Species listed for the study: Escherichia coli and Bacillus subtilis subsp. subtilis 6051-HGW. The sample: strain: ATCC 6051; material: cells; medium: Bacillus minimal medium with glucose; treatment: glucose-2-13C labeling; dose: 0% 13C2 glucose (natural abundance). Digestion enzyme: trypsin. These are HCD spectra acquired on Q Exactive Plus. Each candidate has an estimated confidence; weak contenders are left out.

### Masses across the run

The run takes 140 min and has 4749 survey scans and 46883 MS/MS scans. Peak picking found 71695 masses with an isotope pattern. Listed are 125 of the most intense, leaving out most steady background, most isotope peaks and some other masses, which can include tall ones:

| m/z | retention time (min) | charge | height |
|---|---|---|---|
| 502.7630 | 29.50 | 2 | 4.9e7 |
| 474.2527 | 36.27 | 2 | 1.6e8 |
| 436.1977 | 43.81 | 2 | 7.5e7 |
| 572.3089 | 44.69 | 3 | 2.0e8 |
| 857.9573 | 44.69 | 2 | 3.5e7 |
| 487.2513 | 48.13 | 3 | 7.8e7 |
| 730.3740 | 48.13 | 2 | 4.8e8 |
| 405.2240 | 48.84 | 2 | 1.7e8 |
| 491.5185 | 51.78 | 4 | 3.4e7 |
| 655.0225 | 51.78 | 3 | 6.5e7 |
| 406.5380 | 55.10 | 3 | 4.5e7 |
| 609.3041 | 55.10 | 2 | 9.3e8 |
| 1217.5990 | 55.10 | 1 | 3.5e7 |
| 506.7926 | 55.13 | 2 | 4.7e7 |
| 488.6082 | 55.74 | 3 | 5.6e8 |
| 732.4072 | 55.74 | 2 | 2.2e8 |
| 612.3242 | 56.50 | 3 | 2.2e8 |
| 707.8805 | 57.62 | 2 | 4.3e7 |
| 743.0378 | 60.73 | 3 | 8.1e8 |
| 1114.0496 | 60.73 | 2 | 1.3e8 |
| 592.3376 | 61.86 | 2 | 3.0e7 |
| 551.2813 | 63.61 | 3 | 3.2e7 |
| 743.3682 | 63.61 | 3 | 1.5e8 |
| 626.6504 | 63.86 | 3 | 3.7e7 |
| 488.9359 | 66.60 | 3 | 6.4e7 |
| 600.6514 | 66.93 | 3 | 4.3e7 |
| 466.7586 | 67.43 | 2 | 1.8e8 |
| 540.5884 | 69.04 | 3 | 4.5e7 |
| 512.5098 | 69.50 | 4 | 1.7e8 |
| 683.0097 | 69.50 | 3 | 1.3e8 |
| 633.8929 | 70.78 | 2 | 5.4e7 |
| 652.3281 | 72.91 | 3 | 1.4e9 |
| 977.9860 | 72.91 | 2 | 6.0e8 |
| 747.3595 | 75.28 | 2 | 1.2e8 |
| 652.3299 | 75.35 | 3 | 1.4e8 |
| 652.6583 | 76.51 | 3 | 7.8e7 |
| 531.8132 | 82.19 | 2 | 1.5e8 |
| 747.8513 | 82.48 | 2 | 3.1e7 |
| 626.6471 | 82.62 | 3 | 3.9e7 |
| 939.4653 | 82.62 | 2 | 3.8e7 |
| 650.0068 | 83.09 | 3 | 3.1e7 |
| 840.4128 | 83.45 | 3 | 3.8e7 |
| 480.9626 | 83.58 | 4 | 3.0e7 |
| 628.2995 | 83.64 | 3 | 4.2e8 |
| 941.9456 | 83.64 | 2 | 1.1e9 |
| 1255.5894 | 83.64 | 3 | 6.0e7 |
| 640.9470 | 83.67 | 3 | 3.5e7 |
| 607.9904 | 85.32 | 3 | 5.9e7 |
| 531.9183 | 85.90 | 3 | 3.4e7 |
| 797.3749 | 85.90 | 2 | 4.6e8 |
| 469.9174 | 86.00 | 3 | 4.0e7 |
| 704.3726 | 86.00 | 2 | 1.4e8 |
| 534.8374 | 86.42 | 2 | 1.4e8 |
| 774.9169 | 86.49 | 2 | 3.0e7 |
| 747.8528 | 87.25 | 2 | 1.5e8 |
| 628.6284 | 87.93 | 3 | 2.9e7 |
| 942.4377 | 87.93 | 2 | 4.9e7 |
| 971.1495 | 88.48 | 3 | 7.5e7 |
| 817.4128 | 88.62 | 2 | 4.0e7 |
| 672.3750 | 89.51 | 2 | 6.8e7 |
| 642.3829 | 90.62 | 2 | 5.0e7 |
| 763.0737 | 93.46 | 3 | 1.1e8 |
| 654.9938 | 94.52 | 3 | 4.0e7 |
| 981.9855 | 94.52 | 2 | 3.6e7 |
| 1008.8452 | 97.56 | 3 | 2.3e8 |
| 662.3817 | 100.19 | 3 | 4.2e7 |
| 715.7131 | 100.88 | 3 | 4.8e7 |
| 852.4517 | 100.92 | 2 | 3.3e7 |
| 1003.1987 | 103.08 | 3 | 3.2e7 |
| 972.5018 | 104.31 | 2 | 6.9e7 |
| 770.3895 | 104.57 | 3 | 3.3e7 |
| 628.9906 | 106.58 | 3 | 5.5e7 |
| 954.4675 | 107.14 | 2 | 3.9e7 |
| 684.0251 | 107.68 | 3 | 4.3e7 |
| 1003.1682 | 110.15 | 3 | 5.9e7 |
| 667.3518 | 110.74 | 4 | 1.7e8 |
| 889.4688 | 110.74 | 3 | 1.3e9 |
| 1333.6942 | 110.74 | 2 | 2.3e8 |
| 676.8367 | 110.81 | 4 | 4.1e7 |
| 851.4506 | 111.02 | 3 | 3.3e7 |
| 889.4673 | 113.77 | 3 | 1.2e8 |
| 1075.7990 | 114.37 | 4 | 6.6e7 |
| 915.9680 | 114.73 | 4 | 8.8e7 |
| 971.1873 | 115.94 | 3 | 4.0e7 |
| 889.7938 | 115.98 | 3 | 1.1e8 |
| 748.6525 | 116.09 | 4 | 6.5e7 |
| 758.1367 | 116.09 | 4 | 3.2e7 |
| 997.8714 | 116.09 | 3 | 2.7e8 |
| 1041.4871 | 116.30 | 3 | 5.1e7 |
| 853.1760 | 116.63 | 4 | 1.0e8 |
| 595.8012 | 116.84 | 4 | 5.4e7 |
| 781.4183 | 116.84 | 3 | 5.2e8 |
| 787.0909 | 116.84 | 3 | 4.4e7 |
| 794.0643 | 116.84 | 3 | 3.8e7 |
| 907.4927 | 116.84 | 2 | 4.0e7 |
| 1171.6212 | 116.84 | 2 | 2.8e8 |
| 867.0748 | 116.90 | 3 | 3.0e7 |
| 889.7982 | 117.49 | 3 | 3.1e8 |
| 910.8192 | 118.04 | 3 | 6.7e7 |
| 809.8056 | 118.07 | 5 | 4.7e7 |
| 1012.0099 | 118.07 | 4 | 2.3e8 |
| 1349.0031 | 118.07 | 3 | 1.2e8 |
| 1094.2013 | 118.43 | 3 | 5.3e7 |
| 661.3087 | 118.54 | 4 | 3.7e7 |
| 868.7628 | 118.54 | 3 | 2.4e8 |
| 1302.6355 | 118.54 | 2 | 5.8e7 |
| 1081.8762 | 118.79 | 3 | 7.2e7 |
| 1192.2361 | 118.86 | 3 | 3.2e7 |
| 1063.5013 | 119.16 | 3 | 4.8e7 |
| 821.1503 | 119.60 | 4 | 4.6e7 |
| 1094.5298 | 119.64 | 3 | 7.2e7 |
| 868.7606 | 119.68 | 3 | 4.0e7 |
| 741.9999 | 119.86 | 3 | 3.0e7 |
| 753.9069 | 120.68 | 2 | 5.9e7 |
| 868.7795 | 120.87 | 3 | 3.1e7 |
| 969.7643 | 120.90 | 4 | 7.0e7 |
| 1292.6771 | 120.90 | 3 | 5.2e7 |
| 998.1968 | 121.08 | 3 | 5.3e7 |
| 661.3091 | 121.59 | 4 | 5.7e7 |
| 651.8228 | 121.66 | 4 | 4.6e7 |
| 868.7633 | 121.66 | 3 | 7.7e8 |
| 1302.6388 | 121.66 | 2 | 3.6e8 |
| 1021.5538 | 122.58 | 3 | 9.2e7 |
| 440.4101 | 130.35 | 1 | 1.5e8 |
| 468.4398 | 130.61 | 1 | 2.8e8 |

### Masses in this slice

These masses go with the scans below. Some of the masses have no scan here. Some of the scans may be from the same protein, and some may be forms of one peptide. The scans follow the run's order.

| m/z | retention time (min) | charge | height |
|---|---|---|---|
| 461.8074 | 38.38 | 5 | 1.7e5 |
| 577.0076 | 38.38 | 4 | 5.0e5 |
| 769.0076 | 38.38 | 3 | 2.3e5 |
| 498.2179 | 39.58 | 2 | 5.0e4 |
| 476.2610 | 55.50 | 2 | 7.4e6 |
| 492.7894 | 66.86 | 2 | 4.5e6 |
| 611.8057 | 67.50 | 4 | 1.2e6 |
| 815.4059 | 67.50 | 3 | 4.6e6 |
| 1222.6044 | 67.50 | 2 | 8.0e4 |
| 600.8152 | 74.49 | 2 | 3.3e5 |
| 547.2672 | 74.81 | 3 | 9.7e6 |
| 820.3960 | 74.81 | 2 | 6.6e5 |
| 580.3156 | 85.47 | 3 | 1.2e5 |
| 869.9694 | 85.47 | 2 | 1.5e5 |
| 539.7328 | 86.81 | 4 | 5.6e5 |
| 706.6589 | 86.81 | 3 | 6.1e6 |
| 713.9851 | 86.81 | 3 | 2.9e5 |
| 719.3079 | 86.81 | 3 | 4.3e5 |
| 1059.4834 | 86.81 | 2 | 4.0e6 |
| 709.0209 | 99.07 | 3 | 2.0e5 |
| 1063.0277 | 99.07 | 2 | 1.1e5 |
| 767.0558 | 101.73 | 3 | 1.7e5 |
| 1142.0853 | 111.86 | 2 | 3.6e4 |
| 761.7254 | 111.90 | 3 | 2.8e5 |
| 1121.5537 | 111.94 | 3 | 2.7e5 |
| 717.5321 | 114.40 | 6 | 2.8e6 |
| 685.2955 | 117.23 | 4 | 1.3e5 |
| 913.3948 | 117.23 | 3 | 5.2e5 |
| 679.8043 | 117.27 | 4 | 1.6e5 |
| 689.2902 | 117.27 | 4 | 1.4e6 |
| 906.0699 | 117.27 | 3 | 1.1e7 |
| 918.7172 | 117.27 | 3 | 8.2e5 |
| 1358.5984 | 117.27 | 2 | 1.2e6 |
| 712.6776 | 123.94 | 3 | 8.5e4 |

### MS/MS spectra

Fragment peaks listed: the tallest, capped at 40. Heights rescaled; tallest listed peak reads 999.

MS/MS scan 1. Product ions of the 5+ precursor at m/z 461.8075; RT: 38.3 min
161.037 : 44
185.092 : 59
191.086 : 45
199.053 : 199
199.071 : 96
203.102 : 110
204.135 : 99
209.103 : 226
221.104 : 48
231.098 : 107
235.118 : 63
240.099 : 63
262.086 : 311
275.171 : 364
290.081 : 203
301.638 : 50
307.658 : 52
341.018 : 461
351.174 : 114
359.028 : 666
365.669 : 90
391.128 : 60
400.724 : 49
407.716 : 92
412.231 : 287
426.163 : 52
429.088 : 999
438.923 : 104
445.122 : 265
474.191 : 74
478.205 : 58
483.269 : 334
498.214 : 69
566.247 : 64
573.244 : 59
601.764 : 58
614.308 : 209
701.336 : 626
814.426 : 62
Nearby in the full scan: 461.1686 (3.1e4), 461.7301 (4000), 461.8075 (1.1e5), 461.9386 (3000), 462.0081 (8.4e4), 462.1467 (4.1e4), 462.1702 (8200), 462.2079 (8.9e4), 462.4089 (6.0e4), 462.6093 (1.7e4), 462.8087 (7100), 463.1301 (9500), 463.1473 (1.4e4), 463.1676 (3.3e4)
Annotated peaks: y(2) +GK at 204.135, y(3) +A at 275.171, y(4) +H at 412.231, y(5) +A at 483.269, y(6) +M at 614.308, y(6)++ at 307.658, y(7) +S at 701.336, y(7)++ at 351.174, y(8) +L at 814.426, y(8)++ at 407.716, b(2) +C[Carbamidomethyl]E at 290.081, b(3) +T at 391.128, b(13)+++ at 474.191, a(2) at 262.086, internal-ET-CO at 203.102, internal-AH at 209.103, internal-ET at 231.098, internal-PH at 235.118
Hits: {"C[Carbamidomethyl]ETEGNPHTHEAGALSMAHAGK": 0.90}

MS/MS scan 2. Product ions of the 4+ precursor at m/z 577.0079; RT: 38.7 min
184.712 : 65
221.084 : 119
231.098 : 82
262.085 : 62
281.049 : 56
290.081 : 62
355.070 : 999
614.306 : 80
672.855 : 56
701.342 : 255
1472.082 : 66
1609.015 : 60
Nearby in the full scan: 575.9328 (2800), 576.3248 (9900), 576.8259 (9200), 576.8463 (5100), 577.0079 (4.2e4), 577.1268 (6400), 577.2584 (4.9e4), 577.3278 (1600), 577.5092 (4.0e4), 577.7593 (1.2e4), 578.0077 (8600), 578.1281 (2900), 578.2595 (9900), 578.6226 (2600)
Same neutral mass as scan 1, at another charge and at about the same time. The peaks in common include that scan's b(2), y(6) and y(7).
Annotated peaks: y(6) at 614.306, y(7) +S at 701.342, b(2) +C[Carbamidomethyl]E at 290.081, a(2) at 262.085
Hits: {"C[Carbamidomethyl]ETEGNPHTHEAGALSMAHAGK": 0.60}

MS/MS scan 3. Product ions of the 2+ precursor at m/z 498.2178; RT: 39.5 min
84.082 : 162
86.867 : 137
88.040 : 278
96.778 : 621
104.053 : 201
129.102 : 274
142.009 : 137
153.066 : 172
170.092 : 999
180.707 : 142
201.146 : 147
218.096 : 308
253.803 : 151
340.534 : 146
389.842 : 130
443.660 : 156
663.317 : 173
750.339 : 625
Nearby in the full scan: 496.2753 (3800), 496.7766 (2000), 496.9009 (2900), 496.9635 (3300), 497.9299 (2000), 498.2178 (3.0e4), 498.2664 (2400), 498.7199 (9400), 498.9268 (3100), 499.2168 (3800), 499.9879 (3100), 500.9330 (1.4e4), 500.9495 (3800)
Annotated peaks: y(6) at 663.317, y(7) +S at 750.339, y(1)-H2O at 129.102, a(2) at 218.096, immonium K-NH3 at 84.082, immonium D at 88.040, immonium M at 104.053
Hits: {"NMSNGDVMK": 0.90}

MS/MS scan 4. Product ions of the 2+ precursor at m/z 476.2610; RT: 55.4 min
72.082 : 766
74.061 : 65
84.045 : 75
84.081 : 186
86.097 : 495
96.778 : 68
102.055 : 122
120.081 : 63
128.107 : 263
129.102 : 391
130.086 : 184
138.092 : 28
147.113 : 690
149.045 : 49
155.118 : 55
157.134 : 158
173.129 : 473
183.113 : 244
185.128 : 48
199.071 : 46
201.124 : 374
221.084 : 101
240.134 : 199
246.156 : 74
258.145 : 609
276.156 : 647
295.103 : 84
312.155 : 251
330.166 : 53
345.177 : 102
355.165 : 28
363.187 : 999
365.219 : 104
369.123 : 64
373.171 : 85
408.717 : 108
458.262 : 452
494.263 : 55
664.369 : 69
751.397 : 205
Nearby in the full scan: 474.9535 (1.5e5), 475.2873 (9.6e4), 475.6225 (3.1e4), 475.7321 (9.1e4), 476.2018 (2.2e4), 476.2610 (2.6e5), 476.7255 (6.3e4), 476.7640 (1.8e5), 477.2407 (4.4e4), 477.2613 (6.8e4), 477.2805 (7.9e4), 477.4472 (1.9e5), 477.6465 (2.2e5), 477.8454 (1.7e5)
Annotated peaks: y(1) +K at 147.113, y(3) +FA at 365.219, y(4) +E at 494.263, y(6) +GL at 664.369, y(7) +S at 751.397, b(2) +VT at 201.124, b(4) +SG at 345.177, b(5) +L at 458.262, y(1)-H2O at 129.102, y(1)-NH3 at 130.086, b(2)-H2O at 183.113, a(2) at 173.129, internal-SGL-H2O at 240.134, internal-SGL at 258.145, immonium V at 72.082, immonium T at 74.061, immonium E-H2O at 84.045, immonium K-NH3 at 84.081, immonium L/I at 86.097, immonium E at 102.055, immonium F at 120.081
Hits: {"VTSGLEFAK": 0.99}

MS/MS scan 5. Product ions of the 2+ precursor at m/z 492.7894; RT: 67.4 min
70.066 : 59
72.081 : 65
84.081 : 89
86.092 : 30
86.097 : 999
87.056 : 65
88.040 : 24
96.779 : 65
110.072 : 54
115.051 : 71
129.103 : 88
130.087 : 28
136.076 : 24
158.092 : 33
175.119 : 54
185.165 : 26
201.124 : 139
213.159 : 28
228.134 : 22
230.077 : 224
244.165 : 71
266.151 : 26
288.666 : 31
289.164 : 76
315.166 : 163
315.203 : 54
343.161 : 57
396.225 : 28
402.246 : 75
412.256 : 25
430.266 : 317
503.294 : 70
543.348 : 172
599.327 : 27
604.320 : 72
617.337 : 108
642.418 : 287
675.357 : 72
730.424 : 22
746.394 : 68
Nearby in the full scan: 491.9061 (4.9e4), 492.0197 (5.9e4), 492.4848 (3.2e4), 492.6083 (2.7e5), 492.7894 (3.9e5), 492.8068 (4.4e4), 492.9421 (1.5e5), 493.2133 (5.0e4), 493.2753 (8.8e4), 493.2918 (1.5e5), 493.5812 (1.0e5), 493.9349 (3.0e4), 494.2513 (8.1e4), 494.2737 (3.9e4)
Annotated peaks: y(4) at 430.266, y(5) +L at 543.348, y(6) +V at 642.418, b(2) +GG at 115.051, b(3) +D at 230.077, b(4) +I at 343.161, y(1)-H2O at 129.103, y(1)-NH3 at 130.087, y(3)-H2O at 315.203, y(4)-H2O at 412.256, a(2) at 87.056, a(4) at 315.166, internal-IV-CO at 185.165, internal-IV at 213.159, immonium P at 70.066, immonium V at 72.081, immonium K-NH3 at 84.081, immonium L/I at 86.097, immonium D at 88.040
Hits: {"GGDIVLPSVK": 0.99}

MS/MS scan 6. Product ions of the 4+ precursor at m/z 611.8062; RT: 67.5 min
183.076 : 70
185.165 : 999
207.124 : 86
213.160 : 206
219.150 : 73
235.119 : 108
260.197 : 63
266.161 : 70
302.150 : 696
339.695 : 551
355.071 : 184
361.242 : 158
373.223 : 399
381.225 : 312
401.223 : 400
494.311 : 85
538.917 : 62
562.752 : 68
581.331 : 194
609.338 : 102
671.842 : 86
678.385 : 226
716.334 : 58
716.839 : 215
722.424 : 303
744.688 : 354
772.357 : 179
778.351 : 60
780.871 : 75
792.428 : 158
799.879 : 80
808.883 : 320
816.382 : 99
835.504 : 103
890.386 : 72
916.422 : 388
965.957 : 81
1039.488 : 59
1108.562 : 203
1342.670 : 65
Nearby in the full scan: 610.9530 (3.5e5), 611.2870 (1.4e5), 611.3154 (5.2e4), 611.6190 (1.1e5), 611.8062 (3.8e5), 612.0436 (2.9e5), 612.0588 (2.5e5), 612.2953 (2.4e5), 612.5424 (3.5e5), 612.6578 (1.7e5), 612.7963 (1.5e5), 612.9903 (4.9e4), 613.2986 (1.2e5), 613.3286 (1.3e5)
Annotated peaks: y(2) +IK at 260.197, y(3) +T at 361.242, y(5) +GY at 581.331, y(6) +P at 678.385, y(6)++ at 339.695, y(8) +GG at 792.428, y(12) at 1108.562, y(14) +PH at 1342.670, y(14)++ at 671.842, y(17)++ +GGC[Carbamidomethyl] at 808.883, y(19)++ +SQ at 916.422, y(20)++ +V at 965.957, y(21)++ +F at 1039.488, y(23)+++ +PG at 744.688, b(2) +VI at 213.160, y(17)-H2O++ at 799.879, a(2) at 185.165, internal-PH-CO at 207.124, internal-PH at 235.119, internal-PGF at 302.150
Hits: {"VIPGFVSQGGC[Carbamidomethyl]PHGTGTGGPGYTIK": 0.99}

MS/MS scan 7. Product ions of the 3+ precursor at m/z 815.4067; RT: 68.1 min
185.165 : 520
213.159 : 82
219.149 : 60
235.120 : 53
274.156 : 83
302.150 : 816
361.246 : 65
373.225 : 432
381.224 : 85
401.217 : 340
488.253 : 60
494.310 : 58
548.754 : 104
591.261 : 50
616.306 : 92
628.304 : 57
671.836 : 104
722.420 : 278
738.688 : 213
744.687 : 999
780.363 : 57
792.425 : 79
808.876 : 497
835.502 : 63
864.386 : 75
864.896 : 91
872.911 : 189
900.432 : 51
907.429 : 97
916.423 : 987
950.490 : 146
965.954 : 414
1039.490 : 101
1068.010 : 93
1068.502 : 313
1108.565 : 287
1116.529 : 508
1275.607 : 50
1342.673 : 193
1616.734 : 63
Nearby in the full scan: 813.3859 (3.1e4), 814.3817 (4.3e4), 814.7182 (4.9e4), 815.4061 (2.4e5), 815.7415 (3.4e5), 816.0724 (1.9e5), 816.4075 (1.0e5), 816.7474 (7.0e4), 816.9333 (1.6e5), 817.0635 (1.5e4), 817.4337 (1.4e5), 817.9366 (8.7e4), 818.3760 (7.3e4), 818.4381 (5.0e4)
The same neutral mass as scan 6, at another charge. The peaks in common include scan 6's y(12), y(14), y(14)++, y(17)++, y(19)++, y(20)++, y(21)++ and y(23)+++.
Annotated peaks: y(3) +TIK at 361.246, y(8) at 792.425, y(10) +GT at 950.490, y(12) +GT at 1108.565, y(14) +PH at 1342.673, y(14)++ at 671.836, y(16)++ +GC[Carbamidomethyl] at 780.363, y(17) +G at 1616.734, y(17)++ at 808.876, y(18)++ +Q at 872.911, y(19)++ +S at 916.423, y(20)++ +V at 965.954, y(21)++ +F at 1039.490, y(22)++ +G at 1068.010, y(23)++ +P at 1116.529, y(23)+++ at 744.687, b(2) +VI at 213.159, y(18)-NH3++ at 864.386, y(19)-H2O++ at 907.429, a(2) at 185.165, internal-PH at 235.120, internal-PGF at 302.150, internal-PGFV at 401.217, internal-PGFVS at 488.253, internal-PGFVSQ at 616.306
Hits: {"VIPGFVSQGGC[Carbamidomethyl]PHGTGTGGPGYTIK": 0.99}

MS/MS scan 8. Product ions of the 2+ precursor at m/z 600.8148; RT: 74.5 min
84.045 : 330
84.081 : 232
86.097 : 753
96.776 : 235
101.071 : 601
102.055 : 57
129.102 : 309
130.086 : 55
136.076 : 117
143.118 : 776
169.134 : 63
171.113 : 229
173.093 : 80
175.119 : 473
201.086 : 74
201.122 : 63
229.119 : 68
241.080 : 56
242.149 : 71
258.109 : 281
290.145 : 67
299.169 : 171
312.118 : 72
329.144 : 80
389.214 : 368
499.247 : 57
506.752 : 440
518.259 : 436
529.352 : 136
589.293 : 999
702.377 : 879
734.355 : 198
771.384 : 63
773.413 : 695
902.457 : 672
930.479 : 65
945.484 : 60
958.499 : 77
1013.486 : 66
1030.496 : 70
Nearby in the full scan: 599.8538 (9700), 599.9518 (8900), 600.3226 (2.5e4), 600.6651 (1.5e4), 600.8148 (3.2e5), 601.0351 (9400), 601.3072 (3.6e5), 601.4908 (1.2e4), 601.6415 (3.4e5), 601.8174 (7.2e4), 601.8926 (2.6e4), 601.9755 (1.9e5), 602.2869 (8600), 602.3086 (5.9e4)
Annotated peaks: y(1) +R at 175.119, y(2) +D at 290.145, y(3) +V at 389.214, y(4) +E at 518.259, y(5) +A at 589.293, y(6) +L at 702.377, y(7) +A at 773.413, y(8) +E at 902.457, b(2) +GL at 171.113, b(3) +Q at 299.169, b(5) +EA at 499.247, y(9)-NH3 at 1013.486, y(9)-H2O++ at 506.752, a(2) at 143.118, internal-EA-CO at 173.093, internal-EA at 201.086, internal-EV-CO at 201.122, internal-EV at 229.119, internal-LQ at 242.149, internal-QE at 258.109, internal-QEA at 329.144, immonium E-H2O at 84.045, immonium L/I at 86.097, immonium Q at 101.071, immonium E at 102.055
Hits: {"GLQEALAEVDR": 0.99}

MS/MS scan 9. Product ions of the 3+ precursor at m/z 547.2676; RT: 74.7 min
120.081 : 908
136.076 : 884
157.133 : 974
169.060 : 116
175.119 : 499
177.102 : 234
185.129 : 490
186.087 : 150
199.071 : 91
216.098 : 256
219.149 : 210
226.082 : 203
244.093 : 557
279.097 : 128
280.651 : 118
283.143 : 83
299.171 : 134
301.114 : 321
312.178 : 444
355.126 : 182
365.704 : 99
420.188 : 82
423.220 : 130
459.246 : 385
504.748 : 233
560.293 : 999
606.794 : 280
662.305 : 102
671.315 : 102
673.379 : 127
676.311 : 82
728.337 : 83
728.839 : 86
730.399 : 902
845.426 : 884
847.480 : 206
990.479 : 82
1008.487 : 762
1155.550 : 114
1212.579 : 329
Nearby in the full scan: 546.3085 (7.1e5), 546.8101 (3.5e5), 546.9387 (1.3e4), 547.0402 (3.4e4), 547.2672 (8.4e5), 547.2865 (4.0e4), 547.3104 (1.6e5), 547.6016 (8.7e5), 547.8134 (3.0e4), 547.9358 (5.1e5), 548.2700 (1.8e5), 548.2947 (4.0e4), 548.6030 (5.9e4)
Annotated peaks: y(1) +R at 175.119, y(2) +H at 312.178, y(3) +F at 459.246, y(4) +T at 560.293, y(4)++ at 280.651, y(5) +L at 673.379, y(6) +G at 730.399, y(6)++ at 365.704, y(7) +D at 845.426, y(7)++ at 423.220, y(8) +Y at 1008.487, y(8)++ at 504.748, y(9) +F at 1155.550, y(10) +G at 1212.579, y(10)++ at 606.794, y(11)++ +E at 671.315, y(12)++ +N at 728.337, b(2) +LA at 185.129, b(3) +N at 299.171, y(8)-H2O at 990.479, y(11)-H2O++ at 662.305, a(2) at 157.133, internal-AN at 186.087, internal-NE-CO at 216.098, internal-NE-H2O at 226.082, internal-NE at 244.093, internal-YD at 279.097, internal-NEG at 301.114, immonium F at 120.081, immonium Y at 136.076, y(12)++ isotope at 728.839
Hits: {"LANEGFYDGLTFHR": 0.99}

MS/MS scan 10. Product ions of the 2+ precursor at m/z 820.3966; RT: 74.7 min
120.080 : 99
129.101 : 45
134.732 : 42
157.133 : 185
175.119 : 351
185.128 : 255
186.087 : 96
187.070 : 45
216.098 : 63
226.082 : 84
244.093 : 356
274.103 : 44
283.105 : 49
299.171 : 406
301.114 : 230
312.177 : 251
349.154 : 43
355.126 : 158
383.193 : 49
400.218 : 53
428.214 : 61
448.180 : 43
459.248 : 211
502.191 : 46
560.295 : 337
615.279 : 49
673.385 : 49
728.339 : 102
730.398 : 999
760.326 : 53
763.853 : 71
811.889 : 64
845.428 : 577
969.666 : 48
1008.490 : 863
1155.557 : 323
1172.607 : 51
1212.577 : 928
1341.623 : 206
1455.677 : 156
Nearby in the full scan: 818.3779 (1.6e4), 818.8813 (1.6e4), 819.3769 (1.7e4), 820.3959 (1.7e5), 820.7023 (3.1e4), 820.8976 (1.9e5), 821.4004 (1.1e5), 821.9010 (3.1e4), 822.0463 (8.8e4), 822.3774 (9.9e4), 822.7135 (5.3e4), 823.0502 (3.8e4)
Same neutral mass as scan 9, in a different charge state and at about the same time. Shared peaks include that scan's y(4), y(5), y(6), y(7), y(8), y(9), y(10) and y(12)++.
Annotated peaks: y(1) +R at 175.119, y(2) +H at 312.177, y(3) +F at 459.248, y(4) +T at 560.295, y(5) +L at 673.385, y(6) +G at 730.398, y(7) +D at 845.428, y(8) +Y at 1008.490, y(9) +F at 1155.557, y(10) +G at 1212.577, y(11) +E at 1341.623, y(12) +N at 1455.677, y(12)++ at 728.339, y(13)++ +A at 763.853, b(2) +LA at 185.128, b(3) +N at 299.171, b(4) +E at 428.214, b(6)-NH3 at 615.279, a(2) at 157.133, a(4) at 400.218, precursor-NH3++ at 811.889, internal-AN at 186.087, internal-EG at 187.070, internal-NE-CO at 216.098, internal-NE-H2O at 226.082, internal-NE at 244.093, internal-NEG-H2O at 283.105, internal-NEG at 301.114, internal-NEGF at 448.180, immonium F at 120.080
Hits: {"LANEGFYDGLTFHR": 0.99}

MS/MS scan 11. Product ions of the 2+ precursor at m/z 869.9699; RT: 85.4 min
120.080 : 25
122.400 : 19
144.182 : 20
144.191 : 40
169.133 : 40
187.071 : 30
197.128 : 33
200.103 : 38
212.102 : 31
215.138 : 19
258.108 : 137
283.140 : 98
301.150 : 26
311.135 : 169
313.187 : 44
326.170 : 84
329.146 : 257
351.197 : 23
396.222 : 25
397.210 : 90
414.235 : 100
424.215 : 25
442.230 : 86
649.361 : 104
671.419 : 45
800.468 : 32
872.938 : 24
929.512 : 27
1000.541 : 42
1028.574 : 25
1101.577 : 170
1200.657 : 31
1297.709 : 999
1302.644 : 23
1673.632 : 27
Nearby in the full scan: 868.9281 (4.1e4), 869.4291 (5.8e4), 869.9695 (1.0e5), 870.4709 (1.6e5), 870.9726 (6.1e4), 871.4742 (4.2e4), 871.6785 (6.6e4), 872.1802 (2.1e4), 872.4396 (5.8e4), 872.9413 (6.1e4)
Annotated peaks: y(6) at 671.419, y(7) +E at 800.468, y(8) +E at 929.512, y(9) +A at 1000.541, y(11) +VT at 1200.657, y(12) +P at 1297.709, y(12)++ at 649.361, b(2) +EG at 187.071, b(3) +A at 258.108, b(4) +A at 329.146, b(5) +L at 442.230, b(4)-H2O at 311.135, b(5)-H2O at 424.215, a(4) at 301.150, a(5) at 414.235, internal-PV-CO at 169.133, internal-PV at 197.128, internal-GAA at 200.103, internal-GAAL at 313.187
Hits: {"EGAALPVTAEEGINVIR": 0.99}

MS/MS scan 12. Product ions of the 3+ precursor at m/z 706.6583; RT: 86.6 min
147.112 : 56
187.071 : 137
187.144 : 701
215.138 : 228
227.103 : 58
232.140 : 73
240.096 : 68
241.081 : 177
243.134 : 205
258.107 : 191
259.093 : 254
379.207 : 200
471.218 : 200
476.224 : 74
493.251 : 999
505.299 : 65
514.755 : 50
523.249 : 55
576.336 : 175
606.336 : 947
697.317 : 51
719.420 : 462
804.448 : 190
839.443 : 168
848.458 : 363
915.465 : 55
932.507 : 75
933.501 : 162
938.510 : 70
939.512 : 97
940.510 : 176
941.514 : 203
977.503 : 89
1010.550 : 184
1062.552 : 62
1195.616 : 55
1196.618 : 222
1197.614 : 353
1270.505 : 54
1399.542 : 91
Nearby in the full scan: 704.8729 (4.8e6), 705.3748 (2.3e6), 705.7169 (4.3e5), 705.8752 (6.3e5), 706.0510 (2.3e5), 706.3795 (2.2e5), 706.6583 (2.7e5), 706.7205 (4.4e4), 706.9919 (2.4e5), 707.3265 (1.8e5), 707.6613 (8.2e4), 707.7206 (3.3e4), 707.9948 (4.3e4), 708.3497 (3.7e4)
Annotated peaks: y(2) +GR at 232.140, y(3) +F at 379.207, y(4) +N at 493.251, y(5) +I at 606.336, y(6) +L at 719.420, y(7) +E at 848.458, y(8) +E at 977.503, b(2) +IE at 243.134, b(4) +NN at 471.218, b(6) +PE at 697.317, b(11) at 1270.505, b(12) +E at 1399.542, y(4)-NH3 at 476.224, a(2) at 215.138, internal-EG at 187.071, internal-PE at 227.103, internal-EE-H2O at 241.081, internal-EE at 259.093
Hits: {"IENNPEGEEEEELINFGR": 0.99}

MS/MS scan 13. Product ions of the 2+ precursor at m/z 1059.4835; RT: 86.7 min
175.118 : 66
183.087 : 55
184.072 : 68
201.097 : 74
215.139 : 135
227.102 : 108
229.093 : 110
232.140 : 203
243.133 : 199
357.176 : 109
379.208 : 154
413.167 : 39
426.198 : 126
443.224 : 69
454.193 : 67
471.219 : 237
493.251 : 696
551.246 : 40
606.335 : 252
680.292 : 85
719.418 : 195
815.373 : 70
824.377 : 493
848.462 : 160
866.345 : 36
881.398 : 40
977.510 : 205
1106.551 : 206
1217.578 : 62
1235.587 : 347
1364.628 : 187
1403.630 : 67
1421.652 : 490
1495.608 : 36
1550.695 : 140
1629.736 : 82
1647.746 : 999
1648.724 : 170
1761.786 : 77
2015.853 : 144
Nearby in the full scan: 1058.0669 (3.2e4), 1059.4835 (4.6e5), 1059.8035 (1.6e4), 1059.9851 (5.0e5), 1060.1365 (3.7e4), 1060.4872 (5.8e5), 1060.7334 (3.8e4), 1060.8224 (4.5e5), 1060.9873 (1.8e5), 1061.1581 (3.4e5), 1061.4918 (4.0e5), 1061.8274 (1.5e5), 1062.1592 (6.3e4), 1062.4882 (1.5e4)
Same neutral mass as scan 12, in a different charge state and at about the same time. Recurring here: scan 12's b(4), y(2), y(3), y(4), y(5), y(6), y(7) and y(8).
Annotated peaks: y(1) +R at 175.118, y(2) +G at 232.140, y(3) +F at 379.208, y(4) +N at 493.251, y(5) +I at 606.335, y(6) +L at 719.418, y(7) +E at 848.462, y(8) +E at 977.510, y(9) +E at 1106.551, y(10) +E at 1235.587, y(11) +E at 1364.628, y(12) +G at 1421.652, y(13) +E at 1550.695, y(14) +P at 1647.746, y(14)++ at 824.377, y(15) +N at 1761.786, y(15)++ at 881.398, b(2) +IE at 243.133, b(3) +N at 357.176, b(4) +N at 471.219, y(10)-H2O at 1217.578, y(12)-H2O at 1403.630, y(14)-H2O at 1629.736, y(14)-H2O++ at 815.373, b(4)-NH3 at 454.193, b(5)-NH3 at 551.246, b(6)-NH3 at 680.292, b(8)-NH3 at 866.345, b(13)-NH3 at 1495.608, a(2) at 215.139, a(4) at 443.224, internal-NN-CO at 201.097, internal-PE at 227.102, internal-NN at 229.093, internal-PEGE at 413.167
Hits: {"IENNPEGEEEEELINFGR": 0.99}

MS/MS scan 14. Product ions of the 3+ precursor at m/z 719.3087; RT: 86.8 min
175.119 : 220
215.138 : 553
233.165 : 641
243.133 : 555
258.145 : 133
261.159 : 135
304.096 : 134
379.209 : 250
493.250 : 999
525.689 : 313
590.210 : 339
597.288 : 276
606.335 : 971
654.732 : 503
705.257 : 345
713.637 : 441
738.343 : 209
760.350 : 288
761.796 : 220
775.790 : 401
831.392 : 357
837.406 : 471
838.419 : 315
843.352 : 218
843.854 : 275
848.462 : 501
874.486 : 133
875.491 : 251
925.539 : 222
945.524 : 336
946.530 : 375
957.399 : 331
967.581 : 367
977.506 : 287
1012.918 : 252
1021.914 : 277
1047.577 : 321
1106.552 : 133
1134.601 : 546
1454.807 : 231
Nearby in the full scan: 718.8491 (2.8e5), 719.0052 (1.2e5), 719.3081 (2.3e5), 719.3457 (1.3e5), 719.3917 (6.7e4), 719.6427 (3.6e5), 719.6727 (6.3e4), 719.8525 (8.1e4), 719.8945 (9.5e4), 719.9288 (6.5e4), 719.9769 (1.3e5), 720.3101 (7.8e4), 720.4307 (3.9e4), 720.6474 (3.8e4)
Compared with scan 12, this peptide measures about 37.95 Da heavier. Shared peaks include scan 12's b(2), y(3), y(4), y(5), y(7) and y(8).
Annotated peaks: y(1) +R at 175.119, y(3) +FG at 379.209, y(4) +N at 493.250, y(5) +I at 606.335, y(7) +EL at 848.462, y(8) +E at 977.506, y(9) +E at 1106.552, y(14)++ at 843.352, y(16)++ +NN at 957.399, y(17)++ +E at 1021.914, b(2) +IE at 243.133, y(17)-H2O++ at 1012.918, a(2) at 215.138, precursor-NH3+++ at 713.637, y(14)++ isotope at 843.854
Hits: {"IENNPEGEEEEELINFGR with a calcium ion in place of two protons (+37.947 Da); the site is not settled": 0.90}

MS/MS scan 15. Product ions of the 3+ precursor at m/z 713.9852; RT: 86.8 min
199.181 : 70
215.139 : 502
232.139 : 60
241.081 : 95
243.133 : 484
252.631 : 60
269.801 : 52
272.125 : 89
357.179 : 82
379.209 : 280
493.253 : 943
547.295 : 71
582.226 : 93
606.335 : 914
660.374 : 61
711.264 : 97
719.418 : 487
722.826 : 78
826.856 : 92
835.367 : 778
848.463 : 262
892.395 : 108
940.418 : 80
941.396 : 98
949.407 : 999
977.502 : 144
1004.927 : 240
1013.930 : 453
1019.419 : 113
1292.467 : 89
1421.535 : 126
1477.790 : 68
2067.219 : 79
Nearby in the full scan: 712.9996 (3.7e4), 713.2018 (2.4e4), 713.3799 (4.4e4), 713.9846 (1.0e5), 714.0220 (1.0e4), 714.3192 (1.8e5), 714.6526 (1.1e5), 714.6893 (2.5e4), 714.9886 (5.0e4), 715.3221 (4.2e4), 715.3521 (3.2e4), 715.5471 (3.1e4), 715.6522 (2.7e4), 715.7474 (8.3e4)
Relative to scan 12, the neutral mass is about 21.98 Da heavier. Recurring here: that scan's b(2), y(2), y(3), y(4), y(5), y(6), y(7) and y(8). Moved by the same mass: that scan's b(11) to 1292.467, b(12) to 1421.535.
Annotated peaks: y(2) +GR at 232.139, y(3) +F at 379.209, y(4) +N at 493.253, y(5) +I at 606.335, y(6) +L at 719.418, y(7) +E at 848.463, y(8) +E at 977.502, y(14)++ at 835.367, y(15)++ +N at 892.395, y(16)++ +N at 949.407, y(17)++ +E at 1013.930, b(2) +IE at 243.133, b(3) +N at 357.179, b(11) at 1292.467, b(12) +E at 1421.535, y(14)-NH3++ at 826.856, y(16)-H2O++ at 940.418, y(17)-H2O++ at 1004.927, a(2) at 215.139
Hits: {"IENNPEGEEEEELINFGR with a sodium ion in place of a proton (+21.982 Da) (unlocalised)": 0.90}

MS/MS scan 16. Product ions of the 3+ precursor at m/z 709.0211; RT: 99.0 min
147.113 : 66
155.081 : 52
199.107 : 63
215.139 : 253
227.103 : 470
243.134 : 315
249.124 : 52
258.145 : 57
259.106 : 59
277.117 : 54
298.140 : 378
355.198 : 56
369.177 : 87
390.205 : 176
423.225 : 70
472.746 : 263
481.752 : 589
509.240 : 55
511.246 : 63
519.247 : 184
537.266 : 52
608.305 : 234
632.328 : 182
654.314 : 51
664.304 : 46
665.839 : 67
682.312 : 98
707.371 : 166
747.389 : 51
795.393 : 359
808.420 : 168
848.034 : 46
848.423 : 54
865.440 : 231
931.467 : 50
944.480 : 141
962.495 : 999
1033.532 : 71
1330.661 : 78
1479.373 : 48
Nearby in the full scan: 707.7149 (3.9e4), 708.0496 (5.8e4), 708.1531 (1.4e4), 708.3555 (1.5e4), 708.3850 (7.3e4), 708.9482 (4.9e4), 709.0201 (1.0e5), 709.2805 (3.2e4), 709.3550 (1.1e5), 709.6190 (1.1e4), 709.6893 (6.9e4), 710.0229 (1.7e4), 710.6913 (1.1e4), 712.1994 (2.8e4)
Annotated peaks: y(1) +K at 147.113, y(3) +FE at 423.225, y(4) +N at 537.266, y(5) +A at 608.305, y(6) +V at 707.371, y(7) +T at 808.420, y(8) +G at 865.440, y(9) +P at 962.495, y(9)++ at 481.752, y(10) +A at 1033.532, y(13) +PEA at 1330.661, y(13)++ at 665.839, b(2) +IE at 243.134, b(3) +F at 390.205, b(4) +E at 519.247, b(5) +L at 632.328, b(6) +Y at 795.393, y(2)-H2O at 258.145, y(8)-NH3 at 848.423, y(9)-H2O at 944.480, y(9)-H2O++ at 472.746, a(2) at 215.139, internal-PG at 155.081, internal-PE-CO at 199.107, internal-PE at 227.103, internal-EF-CO at 249.124, internal-EF-H2O at 259.106, internal-EF at 277.117, internal-PEA at 298.140, internal-PGTV at 355.198, internal-PEAA at 369.177
Hits: {"IEFELYPEAAPGTVANFEK": 0.99}

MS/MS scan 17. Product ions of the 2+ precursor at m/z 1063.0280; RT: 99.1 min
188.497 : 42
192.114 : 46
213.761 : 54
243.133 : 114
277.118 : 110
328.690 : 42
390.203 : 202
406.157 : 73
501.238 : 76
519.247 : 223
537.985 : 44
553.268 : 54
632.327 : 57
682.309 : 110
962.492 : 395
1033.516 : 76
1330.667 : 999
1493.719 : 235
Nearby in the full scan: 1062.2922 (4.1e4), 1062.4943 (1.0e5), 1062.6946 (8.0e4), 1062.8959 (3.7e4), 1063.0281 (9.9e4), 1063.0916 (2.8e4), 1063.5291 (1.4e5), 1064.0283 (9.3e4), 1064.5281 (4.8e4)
Same neutral mass as scan 16, in a different charge state and at about the same time. Shared peaks include scan 16's b(2), b(3), b(4), b(5), y(9), y(10) and y(13).
Annotated peaks: y(9) at 962.492, y(10) +A at 1033.516, y(13) +PEA at 1330.667, y(14) +Y at 1493.719, b(2) +IE at 243.133, b(3) +F at 390.203, b(4) +E at 519.247, b(5) +L at 632.327, b(4)-H2O at 501.238, internal-EF at 277.118, internal-EFE at 406.157, internal-FELY at 553.268
Hits: {"IEFELYPEAAPGTVANFEK": 0.90}

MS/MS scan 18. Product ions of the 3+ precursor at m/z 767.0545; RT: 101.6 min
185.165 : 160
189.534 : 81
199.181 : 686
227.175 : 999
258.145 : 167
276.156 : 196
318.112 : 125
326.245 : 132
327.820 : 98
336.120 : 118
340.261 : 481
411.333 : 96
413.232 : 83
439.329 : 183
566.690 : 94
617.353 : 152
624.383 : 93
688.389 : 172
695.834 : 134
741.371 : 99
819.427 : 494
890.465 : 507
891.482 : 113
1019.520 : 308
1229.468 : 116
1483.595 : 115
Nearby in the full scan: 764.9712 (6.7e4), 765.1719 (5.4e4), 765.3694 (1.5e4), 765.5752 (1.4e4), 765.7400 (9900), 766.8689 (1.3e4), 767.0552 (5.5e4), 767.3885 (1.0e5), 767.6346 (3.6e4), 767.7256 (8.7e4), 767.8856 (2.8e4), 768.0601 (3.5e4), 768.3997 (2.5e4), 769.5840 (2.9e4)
Annotated peaks: y(2) +EK at 276.156, y(5) +DLI at 617.353, y(6) +A at 688.389, y(7) +M at 819.427, y(8) +A at 890.465, y(9) +E at 1019.520, b(2) +IL at 227.175, b(3) +L at 340.261, b(4) +V at 439.329, y(2)-H2O at 258.145, a(2) at 199.181, a(4) at 411.333, internal-MAD at 318.112, internal-LLV at 326.245
Hits: {"ILLVYATM[Oxidation]SGNTEAMADLIEK": 0.90}

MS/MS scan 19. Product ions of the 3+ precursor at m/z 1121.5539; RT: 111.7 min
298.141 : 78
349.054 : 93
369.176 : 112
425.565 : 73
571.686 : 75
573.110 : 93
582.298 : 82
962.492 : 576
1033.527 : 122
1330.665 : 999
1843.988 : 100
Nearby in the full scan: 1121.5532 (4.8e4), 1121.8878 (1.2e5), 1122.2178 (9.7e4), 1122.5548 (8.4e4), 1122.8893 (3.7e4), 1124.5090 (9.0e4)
Relative to scan 16, this peptide measures about 1237.60 Da heavier. The peaks in common include scan 16's y(9), y(10) and y(13).
Annotated peaks: y(9) at 962.492, y(10) +A at 1033.527, y(13) +PEA at 1330.665, b(5) at 582.298, internal-PEA at 298.141, internal-PEAA at 369.176
Hits: {"TGYFLLEDGNKIEFELYPEAAPGTVANFEK": 0.60}

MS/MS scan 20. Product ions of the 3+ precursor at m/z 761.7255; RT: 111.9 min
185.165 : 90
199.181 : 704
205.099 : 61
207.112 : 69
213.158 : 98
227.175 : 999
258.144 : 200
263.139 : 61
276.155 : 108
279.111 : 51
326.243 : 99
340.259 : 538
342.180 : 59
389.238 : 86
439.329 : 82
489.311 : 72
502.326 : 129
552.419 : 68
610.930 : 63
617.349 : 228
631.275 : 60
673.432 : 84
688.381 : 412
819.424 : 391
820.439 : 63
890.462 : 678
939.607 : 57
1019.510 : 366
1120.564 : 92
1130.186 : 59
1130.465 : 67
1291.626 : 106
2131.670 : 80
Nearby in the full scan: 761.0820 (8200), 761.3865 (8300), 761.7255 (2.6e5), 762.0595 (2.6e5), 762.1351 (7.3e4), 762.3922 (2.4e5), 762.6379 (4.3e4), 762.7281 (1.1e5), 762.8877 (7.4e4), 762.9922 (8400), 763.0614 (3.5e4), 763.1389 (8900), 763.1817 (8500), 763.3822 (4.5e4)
Compared with scan 18, this peptide measures about 15.99 Da lighter. Shared peaks include that scan's b(3), b(4), y(2), y(5), y(6), y(7), y(8) and y(9).
Annotated peaks: y(2) +EK at 276.155, y(3) +I at 389.238, y(4) +L at 502.326, y(5) +D at 617.349, y(6) +A at 688.381, y(7) +M at 819.424, y(8) +A at 890.462, y(9) +E at 1019.510, y(10) +T at 1120.564, y(12) +GN at 1291.626, b(2) +IL at 227.175, b(3) +L at 340.259, b(4) +V at 439.329, b(6) +YA at 673.432, y(2)-H2O at 258.144, a(2) at 199.181, internal-LV-CO at 185.165, internal-LV at 213.158, internal-VY at 263.139, internal-LLV at 326.243
Hits: {"ILLVYATMSGNTEAMADLIEK": 0.99}

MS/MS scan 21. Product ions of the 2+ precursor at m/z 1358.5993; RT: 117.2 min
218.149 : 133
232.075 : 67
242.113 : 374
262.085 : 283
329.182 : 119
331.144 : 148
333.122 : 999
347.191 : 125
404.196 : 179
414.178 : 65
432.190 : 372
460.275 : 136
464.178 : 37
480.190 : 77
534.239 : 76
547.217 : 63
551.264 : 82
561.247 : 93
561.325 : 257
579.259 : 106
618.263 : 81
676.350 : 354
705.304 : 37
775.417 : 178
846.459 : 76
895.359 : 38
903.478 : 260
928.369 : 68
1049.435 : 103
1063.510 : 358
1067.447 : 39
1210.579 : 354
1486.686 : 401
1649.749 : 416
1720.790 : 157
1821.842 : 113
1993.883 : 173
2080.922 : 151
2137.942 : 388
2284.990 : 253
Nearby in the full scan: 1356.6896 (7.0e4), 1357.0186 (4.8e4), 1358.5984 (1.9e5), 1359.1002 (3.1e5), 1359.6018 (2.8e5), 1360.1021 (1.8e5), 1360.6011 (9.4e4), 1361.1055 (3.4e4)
Annotated peaks: y(2) +AK at 218.149, y(3) +E at 347.191, y(4) +L at 460.275, y(5) +T at 561.325, y(6) +D at 676.350, y(7) +V at 775.417, y(8) +A at 846.459, y(9) +G at 903.478, y(10) +C[Carbamidomethyl] at 1063.510, y(11) +F at 1210.579, y(13) +EF at 1486.686, y(14) +Y at 1649.749, y(15) +A at 1720.790, y(16) +T at 1821.842, y(18) +GD at 1993.883, y(19) +S at 2080.922, y(20) +G at 2137.942, y(21) +F at 2284.990, b(2) +TC[Carbamidomethyl] at 262.085, b(3) +A at 333.122, b(4) +V at 432.190, b(5) +F at 579.259, b(9) at 895.359, b(11) +TA at 1067.447, y(3)-H2O at 329.182, b(4)-H2O at 414.178, b(5)-H2O at 561.247, b(6)-H2O at 618.263, b(7)-H2O at 705.304, b(11)-H2O at 1049.435, a(4) at 404.196, a(5) at 551.264, internal-C[Carbamidomethyl]A at 232.075, internal-C[Carbamidomethyl]AV at 331.144
Hits: {"TC[Carbamidomethyl]AVFGSGDTAYEFFC[Carbamidomethyl]GAVDTLEAK": 0.99}

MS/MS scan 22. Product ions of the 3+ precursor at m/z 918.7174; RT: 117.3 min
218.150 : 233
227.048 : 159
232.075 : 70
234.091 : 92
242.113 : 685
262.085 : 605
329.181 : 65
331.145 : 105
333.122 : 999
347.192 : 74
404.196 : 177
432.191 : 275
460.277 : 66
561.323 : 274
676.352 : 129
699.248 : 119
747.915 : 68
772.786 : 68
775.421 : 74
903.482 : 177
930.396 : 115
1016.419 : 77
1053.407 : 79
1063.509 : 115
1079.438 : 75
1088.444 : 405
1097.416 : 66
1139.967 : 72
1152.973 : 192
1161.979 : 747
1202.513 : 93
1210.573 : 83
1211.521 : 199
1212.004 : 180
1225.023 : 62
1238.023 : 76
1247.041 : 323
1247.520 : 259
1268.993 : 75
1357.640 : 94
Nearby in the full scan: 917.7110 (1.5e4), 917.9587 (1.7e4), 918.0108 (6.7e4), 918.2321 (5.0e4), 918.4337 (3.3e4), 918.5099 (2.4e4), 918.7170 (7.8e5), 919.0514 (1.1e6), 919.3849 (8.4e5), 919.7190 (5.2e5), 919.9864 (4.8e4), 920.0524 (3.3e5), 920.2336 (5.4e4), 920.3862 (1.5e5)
Compared with scan 21, this peptide measures about 37.95 Da heavier. The peaks in common include scan 21's y(3), y(4), y(5), y(6), y(7), y(9), y(10) and y(11).
Annotated peaks: y(2) +AK at 218.150, y(3) +E at 347.192, y(4) +L at 460.277, y(5) +T at 561.323, y(6) +D at 676.352, y(7) +V at 775.421, y(9) +GA at 903.482, y(10) +C[Carbamidomethyl] at 1063.509, y(11) +F at 1210.573, y(12) +F at 1357.640, y(16)++ at 930.396, y(18)++ +GD at 1016.419, y(20)++ +GS at 1088.444, y(21)++ +F at 1161.979, y(22)++ +V at 1211.521, y(23)++ +A at 1247.041, b(2) +TC[Carbamidomethyl] at 262.085, b(3) +A at 333.122, b(4) +V at 432.191, y(3)-H2O at 329.181, y(20)-H2O++ at 1079.438, y(21)-H2O++ at 1152.973, y(22)-H2O++ at 1202.513, y(23)-H2O++ at 1238.023, a(2) at 234.091, a(4) at 404.196, internal-C[Carbamidomethyl]A at 232.075, internal-C[Carbamidomethyl]AV at 331.145
Hits: {"TC[Carbamidomethyl]AVFGSGDTAYEFFC[Carbamidomethyl]GAVDTLEAK, carrying a calcium ion in place of two protons (+37.947 Da) at an undetermined site": 0.90}

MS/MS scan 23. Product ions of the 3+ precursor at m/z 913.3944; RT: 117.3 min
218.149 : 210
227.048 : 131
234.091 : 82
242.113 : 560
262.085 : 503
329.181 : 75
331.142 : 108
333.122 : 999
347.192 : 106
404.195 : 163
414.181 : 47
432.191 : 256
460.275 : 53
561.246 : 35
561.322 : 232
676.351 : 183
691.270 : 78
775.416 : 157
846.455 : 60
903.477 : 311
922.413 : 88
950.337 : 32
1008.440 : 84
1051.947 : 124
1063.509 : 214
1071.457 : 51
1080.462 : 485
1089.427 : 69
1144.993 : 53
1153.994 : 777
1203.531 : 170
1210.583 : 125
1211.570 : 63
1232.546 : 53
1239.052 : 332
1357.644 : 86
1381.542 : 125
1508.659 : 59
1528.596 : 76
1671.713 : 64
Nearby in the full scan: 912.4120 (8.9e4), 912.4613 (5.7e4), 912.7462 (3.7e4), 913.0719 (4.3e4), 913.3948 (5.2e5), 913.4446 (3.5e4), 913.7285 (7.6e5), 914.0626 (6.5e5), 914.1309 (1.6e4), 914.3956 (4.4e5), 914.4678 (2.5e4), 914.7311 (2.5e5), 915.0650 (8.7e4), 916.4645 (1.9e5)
Relative to scan 21, the neutral mass is about 21.98 Da heavier. Shared peaks include scan 21's y(4), y(5), y(6), y(7), y(8), y(9), y(10) and y(11). Shifted by that mass: that scan's y(13) to 1508.659, y(14) to 1671.713.
Annotated peaks: y(2) +AK at 218.149, y(3) +E at 347.192, y(4) +L at 460.275, y(5) +T at 561.322, y(6) +D at 676.351, y(7) +V at 775.416, y(8) +A at 846.455, y(9) +G at 903.477, y(10) +C[Carbamidomethyl] at 1063.509, y(11) +F at 1210.583, y(12) +F at 1357.644, y(13) +E[Cation:Na] at 1508.659, y(14) +Y at 1671.713, y(16)++ +TA at 922.413, y(18)++ +GD at 1008.440, y(19)++ +S at 1051.947, y(20)++ +G at 1080.462, y(21)++ +F at 1153.994, y(22)++ +V at 1203.531, y(23)++ +A at 1239.052, b(2) +TC[Carbamidomethyl] at 262.085, b(3) +A at 333.122, b(4) +V at 432.191, b(13) at 1381.542, b(14) +F at 1528.596, y(3)-H2O at 329.181, y(20)-H2O++ at 1071.457, y(21)-H2O++ at 1144.993, b(4)-H2O at 414.181, b(5)-H2O at 561.246, a(2) at 234.091, a(4) at 404.195, internal-C[Carbamidomethyl]AV at 331.142
Hits: {"TC[Carbamidomethyl]AVFGSGDTAYEFFC[Carbamidomethyl]GAVDTLEAK and a sodium ion in place of a proton (+21.982 Da), position not fixed by the fragments": 0.90}

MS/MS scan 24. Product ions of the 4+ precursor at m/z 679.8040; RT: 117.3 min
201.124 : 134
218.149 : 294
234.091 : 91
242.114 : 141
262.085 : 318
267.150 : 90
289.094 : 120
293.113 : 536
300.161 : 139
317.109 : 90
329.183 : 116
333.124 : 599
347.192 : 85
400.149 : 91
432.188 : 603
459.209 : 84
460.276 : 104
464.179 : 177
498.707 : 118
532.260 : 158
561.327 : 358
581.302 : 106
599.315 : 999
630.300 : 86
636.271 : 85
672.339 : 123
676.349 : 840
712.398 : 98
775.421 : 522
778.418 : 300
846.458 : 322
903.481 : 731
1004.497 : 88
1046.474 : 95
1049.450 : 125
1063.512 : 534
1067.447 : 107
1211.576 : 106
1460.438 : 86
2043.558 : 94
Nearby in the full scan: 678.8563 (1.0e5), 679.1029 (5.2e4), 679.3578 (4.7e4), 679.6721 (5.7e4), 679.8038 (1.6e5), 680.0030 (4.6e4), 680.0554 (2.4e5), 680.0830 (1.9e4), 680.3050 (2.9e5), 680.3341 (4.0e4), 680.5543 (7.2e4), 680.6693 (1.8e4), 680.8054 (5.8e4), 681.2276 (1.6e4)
Same neutral mass as scan 21, at another charge and at about the same time. Shared peaks include that scan's y(3), y(4), y(5), y(6), y(7), y(8), y(9) and y(10).
Annotated peaks: y(2) +AK at 218.149, y(3) +E at 347.192, y(4) +L at 460.276, y(5) +T at 561.327, y(6) +D at 676.349, y(7) +V at 775.421, y(8) +A at 846.458, y(9) +G at 903.481, y(10) +C[Carbamidomethyl] at 1063.512, y(10)++ at 532.260, b(2) +TC[Carbamidomethyl] at 262.085, b(3) +A at 333.124, b(4) +V at 432.188, b(6) +FG at 636.271, b(11) at 1067.447, y(2)-NH3 at 201.124, y(3)-H2O at 329.183, y(10)-NH3 at 1046.474, b(11)-H2O at 1049.450, a(2) at 234.091, internal-C[Carbamidomethyl]GA at 289.094, internal-YE at 293.113, internal-GSGD at 317.109, internal-DTLE at 459.209
Hits: {"TC[Carbamidomethyl]AVFGSGDTAYEFFC[Carbamidomethyl]GAVDTLEAK": 0.99}

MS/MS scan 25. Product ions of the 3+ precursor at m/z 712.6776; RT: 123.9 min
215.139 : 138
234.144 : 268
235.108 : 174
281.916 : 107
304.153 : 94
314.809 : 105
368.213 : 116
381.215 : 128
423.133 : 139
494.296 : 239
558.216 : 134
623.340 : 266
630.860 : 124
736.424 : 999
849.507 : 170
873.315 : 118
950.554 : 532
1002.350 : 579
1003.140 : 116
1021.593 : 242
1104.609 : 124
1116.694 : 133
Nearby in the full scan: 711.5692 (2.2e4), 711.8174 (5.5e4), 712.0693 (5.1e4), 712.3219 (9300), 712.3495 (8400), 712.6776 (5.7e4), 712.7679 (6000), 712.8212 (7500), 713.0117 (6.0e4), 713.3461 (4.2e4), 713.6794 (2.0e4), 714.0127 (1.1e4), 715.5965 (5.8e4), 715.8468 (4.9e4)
Annotated peaks: y(2) +SK at 234.144, y(3) +F at 381.215, y(4) +L at 494.296, y(5) +E at 623.340, y(6) +I at 736.424, y(7) +L at 849.507, y(8) +T at 950.554, y(9) +A at 1021.593, b(3) +FDC[Carbamidomethyl] at 423.133, b(7) at 873.315, b(8) +E at 1002.350, a(2) at 235.108, internal-TL at 215.139
Hits: {"FDC[Carbamidomethyl]YTDAELATLIELFSK": 0.99}

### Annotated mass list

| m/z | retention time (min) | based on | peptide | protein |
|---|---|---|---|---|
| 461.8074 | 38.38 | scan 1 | C[Carbamidomethyl]ETEGNPHTHEAGALSMAHAGK | ppiB |
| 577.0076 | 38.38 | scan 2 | C[Carbamidomethyl]ETEGNPHTHEAGALSMAHAGK (uncertain) | ppiB, if the peptide is right |
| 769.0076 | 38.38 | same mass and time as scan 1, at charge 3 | C[Carbamidomethyl]ETEGNPHTHEAGALSMAHAGK | ppiB |
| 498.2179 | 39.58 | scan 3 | NMSNGDVMK | ppiB |
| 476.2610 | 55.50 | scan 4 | VTSGLEFAK | ppiB |
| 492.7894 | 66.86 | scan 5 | GGDIVLPSVK | ykuP |
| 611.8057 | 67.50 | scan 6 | VIPGFVSQGGC[Carbamidomethyl]PHGTGTGGPGYTIK | ppiB |
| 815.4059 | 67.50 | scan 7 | VIPGFVSQGGC[Carbamidomethyl]PHGTGTGGPGYTIK | ppiB |
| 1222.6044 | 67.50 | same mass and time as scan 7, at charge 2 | VIPGFVSQGGC[Carbamidomethyl]PHGTGTGGPGYTIK | ppiB |
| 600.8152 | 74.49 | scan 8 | GLQEALAEVDR | ykuP |
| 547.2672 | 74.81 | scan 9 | LANEGFYDGLTFHR | ppiB |
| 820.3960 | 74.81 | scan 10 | LANEGFYDGLTFHR | ppiB |
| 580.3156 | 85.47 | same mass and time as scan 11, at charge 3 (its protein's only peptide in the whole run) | EGAALPVTAEEGINVIR | iolW (rests on one peptide) |
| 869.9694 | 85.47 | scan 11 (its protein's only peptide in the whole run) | EGAALPVTAEEGINVIR | iolW (rests on one peptide) |
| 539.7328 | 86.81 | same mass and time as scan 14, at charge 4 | IENNPEGEEEEELINFGR with a calcium ion in place of two protons (+37.947 Da); the site is not settled | ykuP |
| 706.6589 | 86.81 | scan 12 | IENNPEGEEEEELINFGR | ykuP |
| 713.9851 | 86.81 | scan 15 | IENNPEGEEEEELINFGR with a sodium ion in place of a proton (+21.982 Da); the site is not settled | ykuP |
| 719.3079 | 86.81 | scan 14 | IENNPEGEEEEELINFGR plus a calcium ion in place of two protons (+37.947 Da), site not determined | ykuP |
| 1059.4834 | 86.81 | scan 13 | IENNPEGEEEEELINFGR | ykuP |
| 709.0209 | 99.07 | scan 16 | IEFELYPEAAPGTVANFEK | ppiB |
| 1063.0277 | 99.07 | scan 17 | IEFELYPEAAPGTVANFEK | ppiB |
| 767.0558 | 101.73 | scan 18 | ILLVYATM[Oxidation]SGNTEAMADLIEK | ykuP |
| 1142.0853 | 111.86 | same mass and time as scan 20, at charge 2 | ILLVYATMSGNTEAMADLIEK | ykuP |
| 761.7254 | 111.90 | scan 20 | ILLVYATMSGNTEAMADLIEK | ykuP |
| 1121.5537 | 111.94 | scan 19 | TGYFLLEDGNKIEFELYPEAAPGTVANFEK (uncertain) | ppiB, if the peptide is right |
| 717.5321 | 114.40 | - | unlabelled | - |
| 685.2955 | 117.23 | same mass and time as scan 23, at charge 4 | TC[Carbamidomethyl]AVFGSGDTAYEFFC[Carbamidomethyl]GAVDTLEAK plus a sodium ion in place of a proton (+21.982 Da), site not determined | ykuP |
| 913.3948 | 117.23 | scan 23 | TC[Carbamidomethyl]AVFGSGDTAYEFFC[Carbamidomethyl]GAVDTLEAK with a sodium ion in place of a proton (+21.982 Da) (unlocalised) | ykuP |
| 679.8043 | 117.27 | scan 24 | TC[Carbamidomethyl]AVFGSGDTAYEFFC[Carbamidomethyl]GAVDTLEAK | ykuP |
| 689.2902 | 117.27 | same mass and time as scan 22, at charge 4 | TC[Carbamidomethyl]AVFGSGDTAYEFFC[Carbamidomethyl]GAVDTLEAK with a calcium ion in place of two protons (+37.947 Da) (unlocalised) | ykuP |
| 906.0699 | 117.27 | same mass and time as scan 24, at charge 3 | TC[Carbamidomethyl]AVFGSGDTAYEFFC[Carbamidomethyl]GAVDTLEAK | ykuP |
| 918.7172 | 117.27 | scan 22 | TC[Carbamidomethyl]AVFGSGDTAYEFFC[Carbamidomethyl]GAVDTLEAK with a calcium ion in place of two protons (+37.947 Da) (unlocalised) | ykuP |
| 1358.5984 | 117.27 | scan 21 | TC[Carbamidomethyl]AVFGSGDTAYEFFC[Carbamidomethyl]GAVDTLEAK | ykuP |
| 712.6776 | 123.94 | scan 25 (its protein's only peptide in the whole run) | FDC[Carbamidomethyl]YTDAELATLIELFSK | ypoP (rests on one peptide) |

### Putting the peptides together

- Scans 1, 3, 4, 6, 7, 9, 10, 16 and 17: 6 peptides of Peptidyl-prolyl cis-trans isomerase B (ppiB, P35137). These scans cover residues 14-93 and 120-137 of its 143 residues. Scans 2 and 19 may belong here too.
- Scans 5, 8, 12, 13, 14, 15, 18, 20, 21, 22, 23 and 24: 5 peptides of Probable flavodoxin 2 (ykuP, O34589). These scans cover residues 4-35, 85-109 and 114-141 of its 151 residues.